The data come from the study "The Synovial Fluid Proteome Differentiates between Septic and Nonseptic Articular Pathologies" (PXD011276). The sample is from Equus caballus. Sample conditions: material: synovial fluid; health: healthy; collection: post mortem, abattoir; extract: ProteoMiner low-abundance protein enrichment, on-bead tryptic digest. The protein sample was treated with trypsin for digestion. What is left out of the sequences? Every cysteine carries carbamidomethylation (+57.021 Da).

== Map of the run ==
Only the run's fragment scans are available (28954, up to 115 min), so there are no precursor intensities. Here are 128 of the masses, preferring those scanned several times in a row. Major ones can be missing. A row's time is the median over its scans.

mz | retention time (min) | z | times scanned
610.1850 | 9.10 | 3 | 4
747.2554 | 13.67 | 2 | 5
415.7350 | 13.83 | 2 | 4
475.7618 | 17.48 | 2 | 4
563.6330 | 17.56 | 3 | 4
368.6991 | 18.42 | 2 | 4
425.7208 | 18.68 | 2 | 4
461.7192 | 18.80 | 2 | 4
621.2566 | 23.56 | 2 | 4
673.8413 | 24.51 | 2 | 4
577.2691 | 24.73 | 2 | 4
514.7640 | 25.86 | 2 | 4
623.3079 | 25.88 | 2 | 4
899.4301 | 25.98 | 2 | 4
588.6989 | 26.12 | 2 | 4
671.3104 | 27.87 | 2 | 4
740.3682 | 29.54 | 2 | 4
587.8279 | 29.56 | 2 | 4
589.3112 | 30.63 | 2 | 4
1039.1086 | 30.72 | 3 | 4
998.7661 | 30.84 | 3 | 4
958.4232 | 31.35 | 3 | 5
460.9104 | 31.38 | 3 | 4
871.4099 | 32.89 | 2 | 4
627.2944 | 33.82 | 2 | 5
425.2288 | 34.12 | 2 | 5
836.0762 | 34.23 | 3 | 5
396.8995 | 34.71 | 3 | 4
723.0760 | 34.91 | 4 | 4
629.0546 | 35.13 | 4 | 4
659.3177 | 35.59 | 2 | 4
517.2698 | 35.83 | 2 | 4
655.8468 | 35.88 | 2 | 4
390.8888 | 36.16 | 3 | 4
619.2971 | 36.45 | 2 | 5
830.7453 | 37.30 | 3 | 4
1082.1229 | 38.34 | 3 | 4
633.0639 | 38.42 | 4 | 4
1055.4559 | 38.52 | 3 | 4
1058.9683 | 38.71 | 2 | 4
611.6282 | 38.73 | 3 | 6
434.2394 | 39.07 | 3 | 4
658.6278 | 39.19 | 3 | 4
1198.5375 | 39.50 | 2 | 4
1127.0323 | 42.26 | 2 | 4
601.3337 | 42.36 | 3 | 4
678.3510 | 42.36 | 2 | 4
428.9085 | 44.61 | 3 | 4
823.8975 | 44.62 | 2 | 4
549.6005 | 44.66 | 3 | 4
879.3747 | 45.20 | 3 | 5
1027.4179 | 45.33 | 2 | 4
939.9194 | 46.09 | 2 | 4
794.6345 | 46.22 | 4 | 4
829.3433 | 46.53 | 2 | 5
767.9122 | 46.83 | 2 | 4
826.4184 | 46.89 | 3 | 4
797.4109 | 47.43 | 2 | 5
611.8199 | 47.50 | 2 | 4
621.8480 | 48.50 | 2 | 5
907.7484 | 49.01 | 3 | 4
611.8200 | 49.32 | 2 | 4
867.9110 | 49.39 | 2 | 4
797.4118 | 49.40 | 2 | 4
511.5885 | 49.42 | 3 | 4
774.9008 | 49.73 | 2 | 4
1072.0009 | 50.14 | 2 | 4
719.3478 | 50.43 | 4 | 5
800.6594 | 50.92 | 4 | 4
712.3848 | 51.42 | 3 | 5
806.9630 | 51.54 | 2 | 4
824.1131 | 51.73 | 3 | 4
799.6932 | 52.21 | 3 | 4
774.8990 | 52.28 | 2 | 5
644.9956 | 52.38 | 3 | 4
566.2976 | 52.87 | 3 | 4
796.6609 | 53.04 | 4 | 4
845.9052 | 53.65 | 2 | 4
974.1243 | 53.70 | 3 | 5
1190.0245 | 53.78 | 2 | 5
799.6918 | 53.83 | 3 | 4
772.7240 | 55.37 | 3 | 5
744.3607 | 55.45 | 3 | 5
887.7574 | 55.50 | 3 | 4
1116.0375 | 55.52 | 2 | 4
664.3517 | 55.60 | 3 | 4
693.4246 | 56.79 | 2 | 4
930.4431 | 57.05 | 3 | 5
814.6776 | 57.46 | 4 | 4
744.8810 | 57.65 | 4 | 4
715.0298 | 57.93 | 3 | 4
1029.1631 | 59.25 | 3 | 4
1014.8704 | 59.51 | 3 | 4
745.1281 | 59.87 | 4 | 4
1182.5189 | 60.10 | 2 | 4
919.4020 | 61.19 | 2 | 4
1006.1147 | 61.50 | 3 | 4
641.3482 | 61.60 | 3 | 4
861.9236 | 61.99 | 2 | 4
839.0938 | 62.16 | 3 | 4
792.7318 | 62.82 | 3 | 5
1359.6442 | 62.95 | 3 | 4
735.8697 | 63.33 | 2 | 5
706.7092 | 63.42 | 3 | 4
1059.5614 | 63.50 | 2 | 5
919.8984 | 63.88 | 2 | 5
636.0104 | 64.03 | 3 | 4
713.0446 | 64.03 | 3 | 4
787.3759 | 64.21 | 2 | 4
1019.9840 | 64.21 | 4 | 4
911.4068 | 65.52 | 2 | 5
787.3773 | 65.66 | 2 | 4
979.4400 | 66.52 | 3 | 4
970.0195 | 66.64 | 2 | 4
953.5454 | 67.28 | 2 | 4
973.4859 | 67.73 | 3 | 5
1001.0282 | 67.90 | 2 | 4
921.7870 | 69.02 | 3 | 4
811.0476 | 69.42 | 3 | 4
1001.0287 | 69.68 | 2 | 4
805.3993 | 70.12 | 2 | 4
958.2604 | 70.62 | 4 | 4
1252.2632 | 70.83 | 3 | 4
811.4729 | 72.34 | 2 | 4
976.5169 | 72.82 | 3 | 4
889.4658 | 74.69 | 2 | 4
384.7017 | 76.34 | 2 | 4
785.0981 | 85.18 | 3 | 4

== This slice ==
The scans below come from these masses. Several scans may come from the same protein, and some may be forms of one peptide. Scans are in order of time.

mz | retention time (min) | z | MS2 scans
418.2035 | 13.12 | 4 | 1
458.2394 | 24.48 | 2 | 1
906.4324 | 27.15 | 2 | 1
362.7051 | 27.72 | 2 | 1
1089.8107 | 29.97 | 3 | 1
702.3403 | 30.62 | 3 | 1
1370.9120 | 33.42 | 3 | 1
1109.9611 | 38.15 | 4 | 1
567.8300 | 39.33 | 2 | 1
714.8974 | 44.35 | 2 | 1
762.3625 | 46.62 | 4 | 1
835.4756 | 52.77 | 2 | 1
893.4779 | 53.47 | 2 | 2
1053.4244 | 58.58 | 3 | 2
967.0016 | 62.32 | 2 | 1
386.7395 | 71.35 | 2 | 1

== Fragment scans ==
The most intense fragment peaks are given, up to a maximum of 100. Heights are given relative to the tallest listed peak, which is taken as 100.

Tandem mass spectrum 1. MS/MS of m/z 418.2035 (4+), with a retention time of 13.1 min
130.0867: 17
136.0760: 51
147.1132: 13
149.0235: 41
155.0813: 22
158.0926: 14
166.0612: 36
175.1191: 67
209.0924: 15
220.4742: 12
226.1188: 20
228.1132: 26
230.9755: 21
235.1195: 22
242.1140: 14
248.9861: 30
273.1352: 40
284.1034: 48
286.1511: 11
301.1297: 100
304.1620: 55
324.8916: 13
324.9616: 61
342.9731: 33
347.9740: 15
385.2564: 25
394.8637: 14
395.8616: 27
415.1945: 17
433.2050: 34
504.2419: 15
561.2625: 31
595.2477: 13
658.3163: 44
Peak assignments:
y(1) +R: 175.1191
y(2) +E: 304.1620
y(3) +E: 433.2050
y(4) +A: 504.2419
y(5) +G: 561.2625
y(6) +P: 658.3163
b(2) +YH: 301.1297
y(1)-NH3: 158.0926
y(2)-H2O: 286.1511
y(3)-H2O: 415.1945
a(2): 273.1352
internal PG: 155.0813
internal PGA: 226.1188
internal HP: 235.1195
imm(Y): 136.0760
Best candidate: YHPDKNKEPGAEER
Reliability: almost certain
Source protein: DnaJ heat shock protein family (Hsp40) member B1 (DNAJB1, A0A9L0R2C2)

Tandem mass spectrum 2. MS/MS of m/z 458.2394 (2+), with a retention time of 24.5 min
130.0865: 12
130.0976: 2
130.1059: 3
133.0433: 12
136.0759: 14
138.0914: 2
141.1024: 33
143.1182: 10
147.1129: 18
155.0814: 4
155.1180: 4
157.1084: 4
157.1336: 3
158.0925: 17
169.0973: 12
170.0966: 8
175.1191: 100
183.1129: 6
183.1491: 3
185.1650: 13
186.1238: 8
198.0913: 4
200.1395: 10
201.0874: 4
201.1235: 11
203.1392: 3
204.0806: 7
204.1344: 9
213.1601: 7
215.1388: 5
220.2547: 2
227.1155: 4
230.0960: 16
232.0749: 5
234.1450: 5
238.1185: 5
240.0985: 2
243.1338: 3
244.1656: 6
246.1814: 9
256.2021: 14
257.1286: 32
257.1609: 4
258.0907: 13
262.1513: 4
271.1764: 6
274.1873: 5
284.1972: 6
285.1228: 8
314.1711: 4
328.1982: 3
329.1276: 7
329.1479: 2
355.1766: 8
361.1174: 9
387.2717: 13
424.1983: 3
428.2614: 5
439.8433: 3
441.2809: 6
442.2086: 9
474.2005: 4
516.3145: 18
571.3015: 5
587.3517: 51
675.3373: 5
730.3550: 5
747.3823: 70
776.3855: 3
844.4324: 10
Peak assignments:
y(1) +R: 175.1191
y(2) +V: 274.1873
y(3) +L: 387.2717
y(4) +E: 516.3145
y(5) +A: 587.3517
y(6) +C: 747.3823
y(7) +P: 844.4324
b(2) +AP: 169.0973
b(3) +C: 329.1276
y(1)-H2O: 157.1084
y(1)-NH3: 158.0925
y(2)-NH3: 257.1609
y(6)-NH3: 730.3550
a(2): 141.1024
internal LV-CO: 185.1650
internal AE: 201.0874
internal CA-CO: 204.0806
internal LV: 213.1601
internal EL-CO: 215.1388
internal PC-CO: 230.0960
internal CA: 232.0749
internal EL: 243.1338
internal PC: 258.0907
internal AEL: 314.1711
internal CAE: 361.1174
internal CAEL: 474.2005
imm(C(cam)): 133.0433
Best candidate: APCAELVR
Reliability: almost certain
Source protein: Insulin-like growth factor-binding protein 2 (IGFBP2, A0A3Q2HNV2)

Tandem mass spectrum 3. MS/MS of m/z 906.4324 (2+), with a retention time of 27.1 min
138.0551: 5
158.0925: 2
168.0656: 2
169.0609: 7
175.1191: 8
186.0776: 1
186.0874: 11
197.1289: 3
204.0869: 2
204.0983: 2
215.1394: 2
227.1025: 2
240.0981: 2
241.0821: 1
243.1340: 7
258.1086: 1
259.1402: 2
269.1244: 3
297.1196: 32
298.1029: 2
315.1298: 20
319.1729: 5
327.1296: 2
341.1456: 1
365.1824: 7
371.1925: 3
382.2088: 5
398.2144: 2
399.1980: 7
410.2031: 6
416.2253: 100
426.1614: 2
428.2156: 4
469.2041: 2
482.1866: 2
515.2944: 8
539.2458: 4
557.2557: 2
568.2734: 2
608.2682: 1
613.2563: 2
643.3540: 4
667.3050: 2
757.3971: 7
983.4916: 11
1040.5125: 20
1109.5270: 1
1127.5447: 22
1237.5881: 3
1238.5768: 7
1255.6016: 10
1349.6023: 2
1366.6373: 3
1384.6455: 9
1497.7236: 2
Peak assignments:
y(1) +R: 175.1191
y(3) +GS: 319.1729
y(4) +P: 416.2253
y(5) +V: 515.2944
b(2) +GQ: 186.0874
y(4)-H2O: 398.2144
y(4)-NH3: 399.1980
b(2)-NH3: 169.0609
a(2): 158.0925
internal AEG-H2O: 240.0981
internal AEG: 258.1086
Best candidate: GQVYAEGERFCVPGSR
Reliability: more likely than not
Source protein: 3'-5' exoribonuclease HELZ2 (HELZ2, A0A9L0SWH3), if the peptide is right

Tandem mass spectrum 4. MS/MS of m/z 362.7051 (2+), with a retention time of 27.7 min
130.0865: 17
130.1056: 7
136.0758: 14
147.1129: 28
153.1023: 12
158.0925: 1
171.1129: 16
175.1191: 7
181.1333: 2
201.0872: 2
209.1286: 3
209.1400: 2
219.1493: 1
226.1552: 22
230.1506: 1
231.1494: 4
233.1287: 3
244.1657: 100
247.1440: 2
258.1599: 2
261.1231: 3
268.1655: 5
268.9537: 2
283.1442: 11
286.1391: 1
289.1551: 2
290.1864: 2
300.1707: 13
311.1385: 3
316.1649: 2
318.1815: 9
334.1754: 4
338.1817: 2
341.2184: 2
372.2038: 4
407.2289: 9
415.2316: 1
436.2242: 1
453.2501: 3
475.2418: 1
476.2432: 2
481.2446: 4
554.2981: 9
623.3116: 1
Peak assignments:
y(1) +K: 147.1129
y(2) +P: 244.1657
y(3) +P: 341.2184
b(5): 481.2446
y(1)-NH3: 130.0865
y(2)-H2O: 226.1552
a(2): 158.0925
Best candidate: NAPTPPK
Reliability: highly likely
Source protein: Tyrosine-protein kinase (ABL2, A0A5F5PM28)

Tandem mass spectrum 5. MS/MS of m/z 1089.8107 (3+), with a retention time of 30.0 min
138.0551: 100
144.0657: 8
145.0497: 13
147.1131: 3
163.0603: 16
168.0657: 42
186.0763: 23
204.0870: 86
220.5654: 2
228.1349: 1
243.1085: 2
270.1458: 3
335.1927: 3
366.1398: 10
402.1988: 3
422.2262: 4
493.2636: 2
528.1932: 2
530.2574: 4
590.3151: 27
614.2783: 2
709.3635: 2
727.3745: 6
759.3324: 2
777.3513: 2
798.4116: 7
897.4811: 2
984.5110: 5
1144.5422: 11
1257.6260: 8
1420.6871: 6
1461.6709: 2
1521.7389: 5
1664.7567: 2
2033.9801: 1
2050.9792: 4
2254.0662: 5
Peak assignments:
y(1) +K: 147.1131
y(3) +ST: 335.1927
y(4) +S: 422.2262
y(5) +A: 493.2636
y(6) +P: 590.3151
y(7) +H: 727.3745
y(8) +A: 798.4116
y(9) +V: 897.4811
y(10) +S: 984.5110
y(11) +C: 1144.5422
y(12) +I: 1257.6260
y(13) +Y: 1420.6871
y(14) +T: 1521.7389
b(4): 402.1988
b(5) +Q: 530.2574
b(13): 1461.6709
y(7)-H2O: 709.3635
b(3)-H2O: 270.1458
b(6)-NH3: 614.2783
oxonium HexNAc fragment: 138.0551
oxonium HexNAc fragment: 144.0657
oxonium HexNAc-2H2O: 168.0657
oxonium HexNAc-H2O: 186.0763
oxonium HexNAc: 204.0870
oxonium HexHexNAc: 366.1398
oxonium Hex2HexNAc: 528.1932
Y0: 2050.9792
Y1: 2254.0662
internal LN: 228.1349
internal NQ: 243.1085
Best candidate: SSLN[+1216.4229]QTYICSVAHPASSTK
Reliability: highly likely
Source protein: Immunoglobulin heavy constant mu (IGHM, H9GZQ9)

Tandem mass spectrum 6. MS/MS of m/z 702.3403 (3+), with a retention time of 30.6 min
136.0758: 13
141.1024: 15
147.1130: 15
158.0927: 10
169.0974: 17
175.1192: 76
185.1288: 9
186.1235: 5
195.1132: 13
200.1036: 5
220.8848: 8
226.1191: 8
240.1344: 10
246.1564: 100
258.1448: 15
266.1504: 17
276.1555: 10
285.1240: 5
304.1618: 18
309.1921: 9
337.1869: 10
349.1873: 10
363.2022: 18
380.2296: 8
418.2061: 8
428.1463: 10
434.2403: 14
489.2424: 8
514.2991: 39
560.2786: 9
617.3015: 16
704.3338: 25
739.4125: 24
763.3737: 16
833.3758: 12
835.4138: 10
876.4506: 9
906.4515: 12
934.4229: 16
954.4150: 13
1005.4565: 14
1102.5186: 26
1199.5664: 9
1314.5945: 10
Peak assignments:
y(1) +R: 175.1192
y(2) +A: 246.1564
y(4) +GD: 418.2061
y(5) +A: 489.2424
y(6) +A: 560.2786
y(7) +G: 617.3015
y(8) +S: 704.3338
y(9) +E: 833.3758
y(10) +T: 934.4229
y(11) +A: 1005.4565
y(12) +P: 1102.5186
y(13) +P: 1199.5664
b(2) +LA: 185.1288
b(9): 835.4138
b(10) +A: 906.4515
y(1)-NH3: 158.0927
internal PA-CO: 141.1024
internal PA: 169.0974
internal PP: 195.1132
internal GAA: 200.1036
internal PAA: 240.1344
internal PPA: 266.1504
internal PPAA: 337.1869
internal GPPP: 349.1873
internal PPPA: 363.2022
internal PPPAA: 434.2403
Best candidate: LAACGPPPAAPPATESGAAGDAR
Reliability: almost certain
Source protein: Insulin-like growth factor-binding protein 2 (IGFBP2, A0A3Q2HNV2)

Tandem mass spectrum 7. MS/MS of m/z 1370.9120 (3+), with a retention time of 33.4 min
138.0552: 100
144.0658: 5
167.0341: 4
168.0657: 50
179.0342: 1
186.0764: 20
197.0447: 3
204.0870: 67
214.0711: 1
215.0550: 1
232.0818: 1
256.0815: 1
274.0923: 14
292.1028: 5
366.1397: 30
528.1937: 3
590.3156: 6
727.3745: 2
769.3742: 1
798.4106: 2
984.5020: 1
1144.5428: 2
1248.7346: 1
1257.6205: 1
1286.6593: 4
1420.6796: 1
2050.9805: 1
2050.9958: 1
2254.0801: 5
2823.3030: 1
Peak assignments:
y(6): 590.3156
y(7) +H: 727.3745
y(8) +A: 798.4106
y(10) +SV: 984.5020
y(11) +C: 1144.5428
y(12) +I: 1257.6205
y(13) +Y: 1420.6796
oxonium HexNAc fragment: 138.0552
oxonium HexNAc fragment: 144.0658
oxonium HexNAc-2H2O: 168.0657
oxonium HexNAc-H2O: 186.0764
oxonium HexNAc: 204.0870
oxonium NeuAc-H2O: 274.0923
oxonium NeuAc: 292.1028
oxonium HexHexNAc: 366.1397
oxonium Hex2HexNAc: 528.1937
Y0: 2050.9805
Y1: 2254.0801
Best candidate: SSLNQTYICSVAHPASSTK, glycosylated (about 2060 Da of glycan, composition uncertain)
Reliability: highly likely
Source protein: Immunoglobulin heavy constant mu (IGHM, H9GZQ9)

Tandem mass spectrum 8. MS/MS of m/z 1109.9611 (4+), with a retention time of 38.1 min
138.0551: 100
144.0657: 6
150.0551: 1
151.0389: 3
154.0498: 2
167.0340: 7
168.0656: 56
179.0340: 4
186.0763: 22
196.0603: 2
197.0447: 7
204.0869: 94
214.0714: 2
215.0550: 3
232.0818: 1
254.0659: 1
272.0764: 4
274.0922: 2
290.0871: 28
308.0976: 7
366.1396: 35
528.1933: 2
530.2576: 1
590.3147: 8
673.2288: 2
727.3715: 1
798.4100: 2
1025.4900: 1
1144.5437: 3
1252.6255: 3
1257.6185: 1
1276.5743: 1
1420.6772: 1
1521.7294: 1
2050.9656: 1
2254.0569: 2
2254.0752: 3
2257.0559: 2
Peak assignments:
y(6): 590.3147
y(7) +H: 727.3715
y(8) +A: 798.4100
y(11) +CSV: 1144.5437
y(12) +I: 1257.6185
y(13) +Y: 1420.6772
y(14) +T: 1521.7294
b(5): 530.2576
oxonium HexNAc fragment: 138.0551
oxonium HexNAc fragment: 144.0657
oxonium HexNAc-2H2O: 168.0656
oxonium HexNAc-H2O: 186.0763
oxonium HexNAc: 204.0869
oxonium HexHexNAc: 366.1396
oxonium Hex2HexNAc: 528.1933
Y0: 2050.9656
Y1: 2254.0569
Best candidate: SSLNQTYICSVAHPASSTK with an N-glycan of about 2385 Da, composition not settled, taking the precursor as the M+1 isotope peak
Reliability: highly likely
Source protein: Immunoglobulin heavy constant mu (IGHM, H9GZQ9)

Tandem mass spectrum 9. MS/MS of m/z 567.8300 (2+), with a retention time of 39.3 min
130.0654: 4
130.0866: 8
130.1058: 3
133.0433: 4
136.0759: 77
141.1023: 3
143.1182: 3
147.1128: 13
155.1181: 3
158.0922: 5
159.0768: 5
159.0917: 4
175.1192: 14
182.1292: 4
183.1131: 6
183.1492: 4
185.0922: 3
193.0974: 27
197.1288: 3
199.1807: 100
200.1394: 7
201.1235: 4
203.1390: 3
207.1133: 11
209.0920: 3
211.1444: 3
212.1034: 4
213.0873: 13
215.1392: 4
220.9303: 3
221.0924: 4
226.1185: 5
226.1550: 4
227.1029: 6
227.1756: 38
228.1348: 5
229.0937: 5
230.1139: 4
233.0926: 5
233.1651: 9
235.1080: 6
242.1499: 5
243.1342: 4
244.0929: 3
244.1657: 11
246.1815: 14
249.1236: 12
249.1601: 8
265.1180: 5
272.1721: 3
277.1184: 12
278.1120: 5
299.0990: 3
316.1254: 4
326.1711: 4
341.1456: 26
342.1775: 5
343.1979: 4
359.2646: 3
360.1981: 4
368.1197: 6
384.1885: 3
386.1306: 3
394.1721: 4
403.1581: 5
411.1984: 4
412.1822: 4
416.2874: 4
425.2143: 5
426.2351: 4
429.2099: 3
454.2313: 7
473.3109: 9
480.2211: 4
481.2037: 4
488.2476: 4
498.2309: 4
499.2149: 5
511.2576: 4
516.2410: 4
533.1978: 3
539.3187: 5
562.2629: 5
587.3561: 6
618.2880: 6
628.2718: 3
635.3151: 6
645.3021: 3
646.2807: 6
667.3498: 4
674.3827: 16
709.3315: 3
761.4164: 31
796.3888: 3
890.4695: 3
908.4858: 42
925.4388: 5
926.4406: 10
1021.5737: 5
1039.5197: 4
Peak assignments:
y(1) +K: 147.1128
y(2) +V: 246.1815
y(3) +I: 359.2646
y(4) +G: 416.2874
y(5) +G: 473.3109
y(6) +N: 587.3561
y(7) +S: 674.3827
y(8) +S: 761.4164
y(9) +F: 908.4858
y(10) +L: 1021.5737
b(2) +IL: 227.1756
y(1)-NH3: 130.0866
y(9)-H2O: 890.4695
a(2): 199.1807
internal GGI: 228.1348
internal NGG: 229.0937
internal SNGG: 316.1254
internal NGGI: 342.1775
Best candidate: ILFSSNGGIVK
Reliability: almost certain
Source protein: Polypyrimidine tract-binding protein 1 (PTBP1, A0A9L0S312)

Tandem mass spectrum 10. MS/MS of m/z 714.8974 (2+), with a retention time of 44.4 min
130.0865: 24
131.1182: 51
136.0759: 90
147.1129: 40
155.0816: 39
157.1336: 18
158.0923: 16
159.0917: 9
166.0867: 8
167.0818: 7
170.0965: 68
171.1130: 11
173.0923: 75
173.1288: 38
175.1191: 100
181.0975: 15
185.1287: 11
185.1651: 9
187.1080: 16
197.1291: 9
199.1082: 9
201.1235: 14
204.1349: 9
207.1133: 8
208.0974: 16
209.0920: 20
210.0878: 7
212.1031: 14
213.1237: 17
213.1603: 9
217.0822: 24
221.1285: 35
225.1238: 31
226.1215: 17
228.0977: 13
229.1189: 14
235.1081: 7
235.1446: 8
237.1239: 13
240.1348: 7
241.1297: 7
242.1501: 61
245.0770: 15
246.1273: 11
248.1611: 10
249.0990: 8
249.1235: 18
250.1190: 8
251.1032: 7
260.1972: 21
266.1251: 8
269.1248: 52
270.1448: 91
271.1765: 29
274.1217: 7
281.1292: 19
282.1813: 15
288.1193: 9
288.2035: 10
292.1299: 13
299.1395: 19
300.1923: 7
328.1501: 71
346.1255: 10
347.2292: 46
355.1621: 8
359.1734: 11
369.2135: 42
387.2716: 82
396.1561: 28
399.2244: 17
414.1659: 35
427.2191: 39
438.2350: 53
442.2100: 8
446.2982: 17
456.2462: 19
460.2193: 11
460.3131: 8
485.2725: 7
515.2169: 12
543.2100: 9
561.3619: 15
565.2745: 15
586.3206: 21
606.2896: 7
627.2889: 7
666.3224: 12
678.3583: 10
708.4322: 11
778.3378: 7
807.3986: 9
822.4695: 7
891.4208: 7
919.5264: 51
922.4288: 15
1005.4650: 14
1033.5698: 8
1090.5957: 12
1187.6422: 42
Peak assignments:
y(1) +K: 147.1129
y(2) +L: 260.1972
y(3) +S: 347.2292
y(4) +L: 460.3131
y(5) +T: 561.3619
y(6) +F: 708.4322
y(7) +N: 822.4695
y(8) +P: 919.5264
y(9) +N: 1033.5698
y(10) +G: 1090.5957
y(11) +P: 1187.6422
b(2) +IQ: 242.1501
y(1)-NH3: 130.0865
b(2)-NH3: 225.1238
Best candidate: IQPGNPNFTLSLK
Reliability: almost certain
Source protein: a variant or close relative of AP complex subunit beta (AP1B1, A0A9L0TQP3)

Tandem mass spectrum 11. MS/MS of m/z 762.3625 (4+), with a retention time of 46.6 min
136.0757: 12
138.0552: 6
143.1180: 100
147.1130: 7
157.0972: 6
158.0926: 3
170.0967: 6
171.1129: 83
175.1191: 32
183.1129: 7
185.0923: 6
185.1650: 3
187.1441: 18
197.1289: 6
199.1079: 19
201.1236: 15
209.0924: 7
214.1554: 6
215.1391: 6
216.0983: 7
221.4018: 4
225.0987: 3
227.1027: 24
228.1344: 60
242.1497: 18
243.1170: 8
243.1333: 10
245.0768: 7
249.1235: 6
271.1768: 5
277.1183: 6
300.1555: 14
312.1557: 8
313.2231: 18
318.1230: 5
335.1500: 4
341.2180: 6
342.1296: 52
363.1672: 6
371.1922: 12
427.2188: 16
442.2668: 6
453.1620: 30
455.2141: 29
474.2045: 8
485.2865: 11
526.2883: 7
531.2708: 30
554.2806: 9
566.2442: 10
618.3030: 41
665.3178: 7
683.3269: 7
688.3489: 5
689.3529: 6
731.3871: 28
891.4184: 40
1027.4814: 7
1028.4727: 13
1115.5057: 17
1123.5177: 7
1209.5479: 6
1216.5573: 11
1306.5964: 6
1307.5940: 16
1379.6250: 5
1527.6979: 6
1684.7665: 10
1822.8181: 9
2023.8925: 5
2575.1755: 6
Peak assignments:
y(1) +R: 175.1191
y(2) +C: 335.1500
y(4) +PV: 531.2708
y(5) +S: 618.3030
y(6) +I: 731.3871
y(7) +C: 891.4184
y(8) +H: 1028.4727
y(9) +S: 1115.5057
y(10) +T: 1216.5573
y(11) +Y: 1379.6250
y(14) +GTF: 1684.7665
y(22): 2575.1755
b(2) +VA: 171.1129
b(3) +G: 228.1344
b(4) +L: 341.2180
y(1)-NH3: 158.0926
y(2)-NH3: 318.1230
a(2): 143.1180
a(4): 313.2231
internal SP-CO: 157.0972
internal IS-H2O: 183.1129
internal SP: 185.0923
internal PV: 197.1289
internal EP-CO: 199.1079
internal IS: 201.1236
internal EP-H2O: 209.0924
internal LE-CO: 215.1391
internal SH: 225.0987
internal EP: 227.1027
internal AGL: 242.1497
internal LE: 243.1333
internal ED: 245.0768
internal TF: 249.1235
internal GLE: 300.1555
internal PED: 342.1296
internal AGLE: 371.1922
internal PEDL: 455.2141
internal PEDLV: 554.2806
internal PEDLVE: 683.3269
imm(Y): 136.0757
Best candidate: VAGLEPEDLVEAHGTFYTSHCISPVCR picked at isotope +2
Reliability: almost certain
Source protein: NAD-dependent protein deacetylase sirtuin-2 (SIRT2, A0A9L0S242)

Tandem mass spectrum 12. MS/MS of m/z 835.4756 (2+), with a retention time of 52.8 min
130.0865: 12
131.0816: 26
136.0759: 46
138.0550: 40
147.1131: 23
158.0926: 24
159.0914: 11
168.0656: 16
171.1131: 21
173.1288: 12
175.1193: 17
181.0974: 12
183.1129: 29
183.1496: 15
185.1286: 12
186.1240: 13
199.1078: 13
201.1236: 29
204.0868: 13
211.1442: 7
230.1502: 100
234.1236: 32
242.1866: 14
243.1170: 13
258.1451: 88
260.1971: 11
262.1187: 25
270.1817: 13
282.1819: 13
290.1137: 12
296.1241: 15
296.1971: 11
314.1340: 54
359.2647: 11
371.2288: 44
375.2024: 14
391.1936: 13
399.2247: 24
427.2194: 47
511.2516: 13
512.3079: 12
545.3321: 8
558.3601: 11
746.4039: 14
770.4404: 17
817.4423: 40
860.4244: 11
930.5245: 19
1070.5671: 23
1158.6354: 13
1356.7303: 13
Peak assignments:
y(1) +K: 147.1131
y(2) +L: 260.1971
y(3) +V: 359.2647
y(5) +GE: 545.3321
y(7) +SN: 746.4039
y(8) +A: 817.4423
y(9) +I: 930.5245
y(11) +DL: 1158.6354
y(13) +PT: 1356.7303
b(2) +VT: 201.1236
b(5) +IPT: 512.3079
y(1)-NH3: 130.0865
y(2)-H2O: 242.1866
b(2)-H2O: 183.1129
b(3)-H2O: 296.1971
a(2): 173.1288
internal PTD-H2O: 296.1241
internal PTD: 314.1340
internal GEVL: 399.2247
internal IPTD: 427.2194
Best candidate: VTIPTDLIASNGEVLK
Reliability: almost certain
Source protein: Dystroglycan 1 (DAG1, A0A9L0RPA3)

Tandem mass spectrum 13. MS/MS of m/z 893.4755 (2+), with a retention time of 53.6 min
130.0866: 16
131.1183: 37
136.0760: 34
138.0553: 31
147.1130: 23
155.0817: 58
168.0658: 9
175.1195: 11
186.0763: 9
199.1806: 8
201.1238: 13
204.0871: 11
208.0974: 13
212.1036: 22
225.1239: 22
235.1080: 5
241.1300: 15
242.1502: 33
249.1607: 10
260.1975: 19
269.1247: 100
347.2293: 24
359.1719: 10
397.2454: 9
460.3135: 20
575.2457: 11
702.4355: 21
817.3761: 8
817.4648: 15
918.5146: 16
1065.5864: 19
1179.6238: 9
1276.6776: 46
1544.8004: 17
Peak assignments:
y(1) +K: 147.1130
y(2) +L: 260.1975
y(3) +S: 347.2293
y(4) +L: 460.3135
y(6) +LE: 702.4355
y(7) +D: 817.4648
y(8) +T: 918.5146
y(9) +F: 1065.5864
y(10) +N: 1179.6238
y(11) +P: 1276.6776
y(14) +PGN: 1544.8004
b(2) +IQ: 242.1502
y(1)-NH3: 130.0866
b(2)-NH3: 225.1239
internal PG: 155.0817
internal LS: 201.1238
internal NP: 212.1036
internal PGN: 269.1247
internal PNF: 359.1719
internal PNFTD: 575.2457
Best candidate: IQPGNPNFTDLELSLK
Reliability: almost certain
Source protein: AP complex subunit beta (AP1B1, A0A9L0TQP3)

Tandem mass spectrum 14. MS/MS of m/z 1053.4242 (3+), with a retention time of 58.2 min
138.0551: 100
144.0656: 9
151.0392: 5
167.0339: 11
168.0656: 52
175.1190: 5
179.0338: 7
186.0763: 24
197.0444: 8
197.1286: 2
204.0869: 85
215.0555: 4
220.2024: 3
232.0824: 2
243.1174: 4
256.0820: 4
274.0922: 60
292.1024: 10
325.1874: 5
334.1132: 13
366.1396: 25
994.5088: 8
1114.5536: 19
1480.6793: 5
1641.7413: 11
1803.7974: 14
Peak assignments: no ion series assigned
Best candidate: not identified

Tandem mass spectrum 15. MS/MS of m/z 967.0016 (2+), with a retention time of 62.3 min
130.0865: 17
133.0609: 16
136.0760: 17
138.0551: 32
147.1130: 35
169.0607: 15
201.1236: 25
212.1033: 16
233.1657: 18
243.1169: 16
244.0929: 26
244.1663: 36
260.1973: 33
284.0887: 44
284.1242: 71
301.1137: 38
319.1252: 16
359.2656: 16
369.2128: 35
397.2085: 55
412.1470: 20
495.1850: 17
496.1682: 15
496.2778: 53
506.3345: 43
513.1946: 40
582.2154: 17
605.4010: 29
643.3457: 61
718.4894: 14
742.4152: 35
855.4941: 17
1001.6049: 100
Peak assignments:
y(1) +K: 147.1130
y(2) +L: 260.1973
y(3) +V: 359.2656
y(4) +F: 506.3345
y(5) +V: 605.4010
y(6) +I: 718.4894
y(9) +PAD: 1001.6049
y(1)-NH3: 130.0865
b(2)-H2O: 169.0607
b(3)-H2O: 284.0887
b(4)-H2O: 412.1470
b(5)-H2O: 513.1946
internal PAD: 284.1242
internal GDQ: 301.1137
internal IPAD: 397.2085
internal PADIV: 496.2778
internal PADIVF: 643.3457
Best candidate: EGDQTSSNIPADIVFVLK
Reliability: highly likely
Source protein: DnaJ heat shock protein family (Hsp40) member B1 (DNAJB1, A0A9L0R2C2)

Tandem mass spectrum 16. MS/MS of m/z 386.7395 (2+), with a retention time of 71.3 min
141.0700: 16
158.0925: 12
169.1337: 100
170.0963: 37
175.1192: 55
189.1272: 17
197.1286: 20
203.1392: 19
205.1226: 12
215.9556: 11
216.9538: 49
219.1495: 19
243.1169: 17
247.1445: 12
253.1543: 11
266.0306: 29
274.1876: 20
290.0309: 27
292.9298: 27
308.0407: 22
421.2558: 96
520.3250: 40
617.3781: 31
Peak assignments: no ion series assigned
Best candidate: no peptide assigned

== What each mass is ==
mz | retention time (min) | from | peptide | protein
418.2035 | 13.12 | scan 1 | YHPDKNKEPGAEER | DNAJB1
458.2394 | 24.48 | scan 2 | APCAELVR | IGFBP2
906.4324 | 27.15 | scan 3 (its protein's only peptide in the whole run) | GQVYAEGERFCVPGSR (uncertain) | HELZ2, if the peptide is right (rests on one peptide)
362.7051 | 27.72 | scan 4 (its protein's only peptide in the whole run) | NAPTPPK | ABL2 (rests on one peptide)
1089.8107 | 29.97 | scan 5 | SSLN[+1216.4229]QTYICSVAHPASSTK | IGHM
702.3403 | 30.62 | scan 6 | LAACGPPPAAPPATESGAAGDAR | IGFBP2
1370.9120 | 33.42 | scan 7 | SSLNQTYICSVAHPASSTK plus an N-glycan near 2060 Da; its composition is open | IGHM
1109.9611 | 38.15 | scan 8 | SSLNQTYICSVAHPASSTK carrying about 2385 Da of N-glycan of unsettled composition, taking the precursor as the M+1 isotope peak | IGHM
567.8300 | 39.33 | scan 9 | ILFSSNGGIVK | PTBP1
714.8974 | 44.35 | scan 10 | IQPGNPNFTLSLK | a variant or close relative of AP1B1
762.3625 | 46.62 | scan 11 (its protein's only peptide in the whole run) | VAGLEPEDLVEAHGTFYTSHCISPVCR picked at isotope +2 | SIRT2 (rests on one peptide)
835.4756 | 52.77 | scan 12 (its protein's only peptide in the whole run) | VTIPTDLIASNGEVLK | DAG1 (rests on one peptide)
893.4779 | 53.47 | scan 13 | IQPGNPNFTDLELSLK | AP1B1
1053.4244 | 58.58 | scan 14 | unknown | -
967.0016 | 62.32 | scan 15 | EGDQTSSNIPADIVFVLK | DNAJB1
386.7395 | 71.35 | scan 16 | unknown | -

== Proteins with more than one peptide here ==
- Scans 1 and 15: 2 peptides of DnaJ heat shock protein family (Hsp40) member B1 (DNAJB1, A0A9L0R2C2). These scans cover residues 5-18 and 198-215 of its 315 residues.
- Scans 2 and 6: 2 peptides of Insulin-like growth factor-binding protein 2 (IGFBP2, A0A3Q2HNV2). These scans cover residues 50-80 of its 326 residues.
- Scans 10 and 13: 2 peptides of AP complex subunit beta (AP1B1, A0A9L0TQP3) or of its close relatives.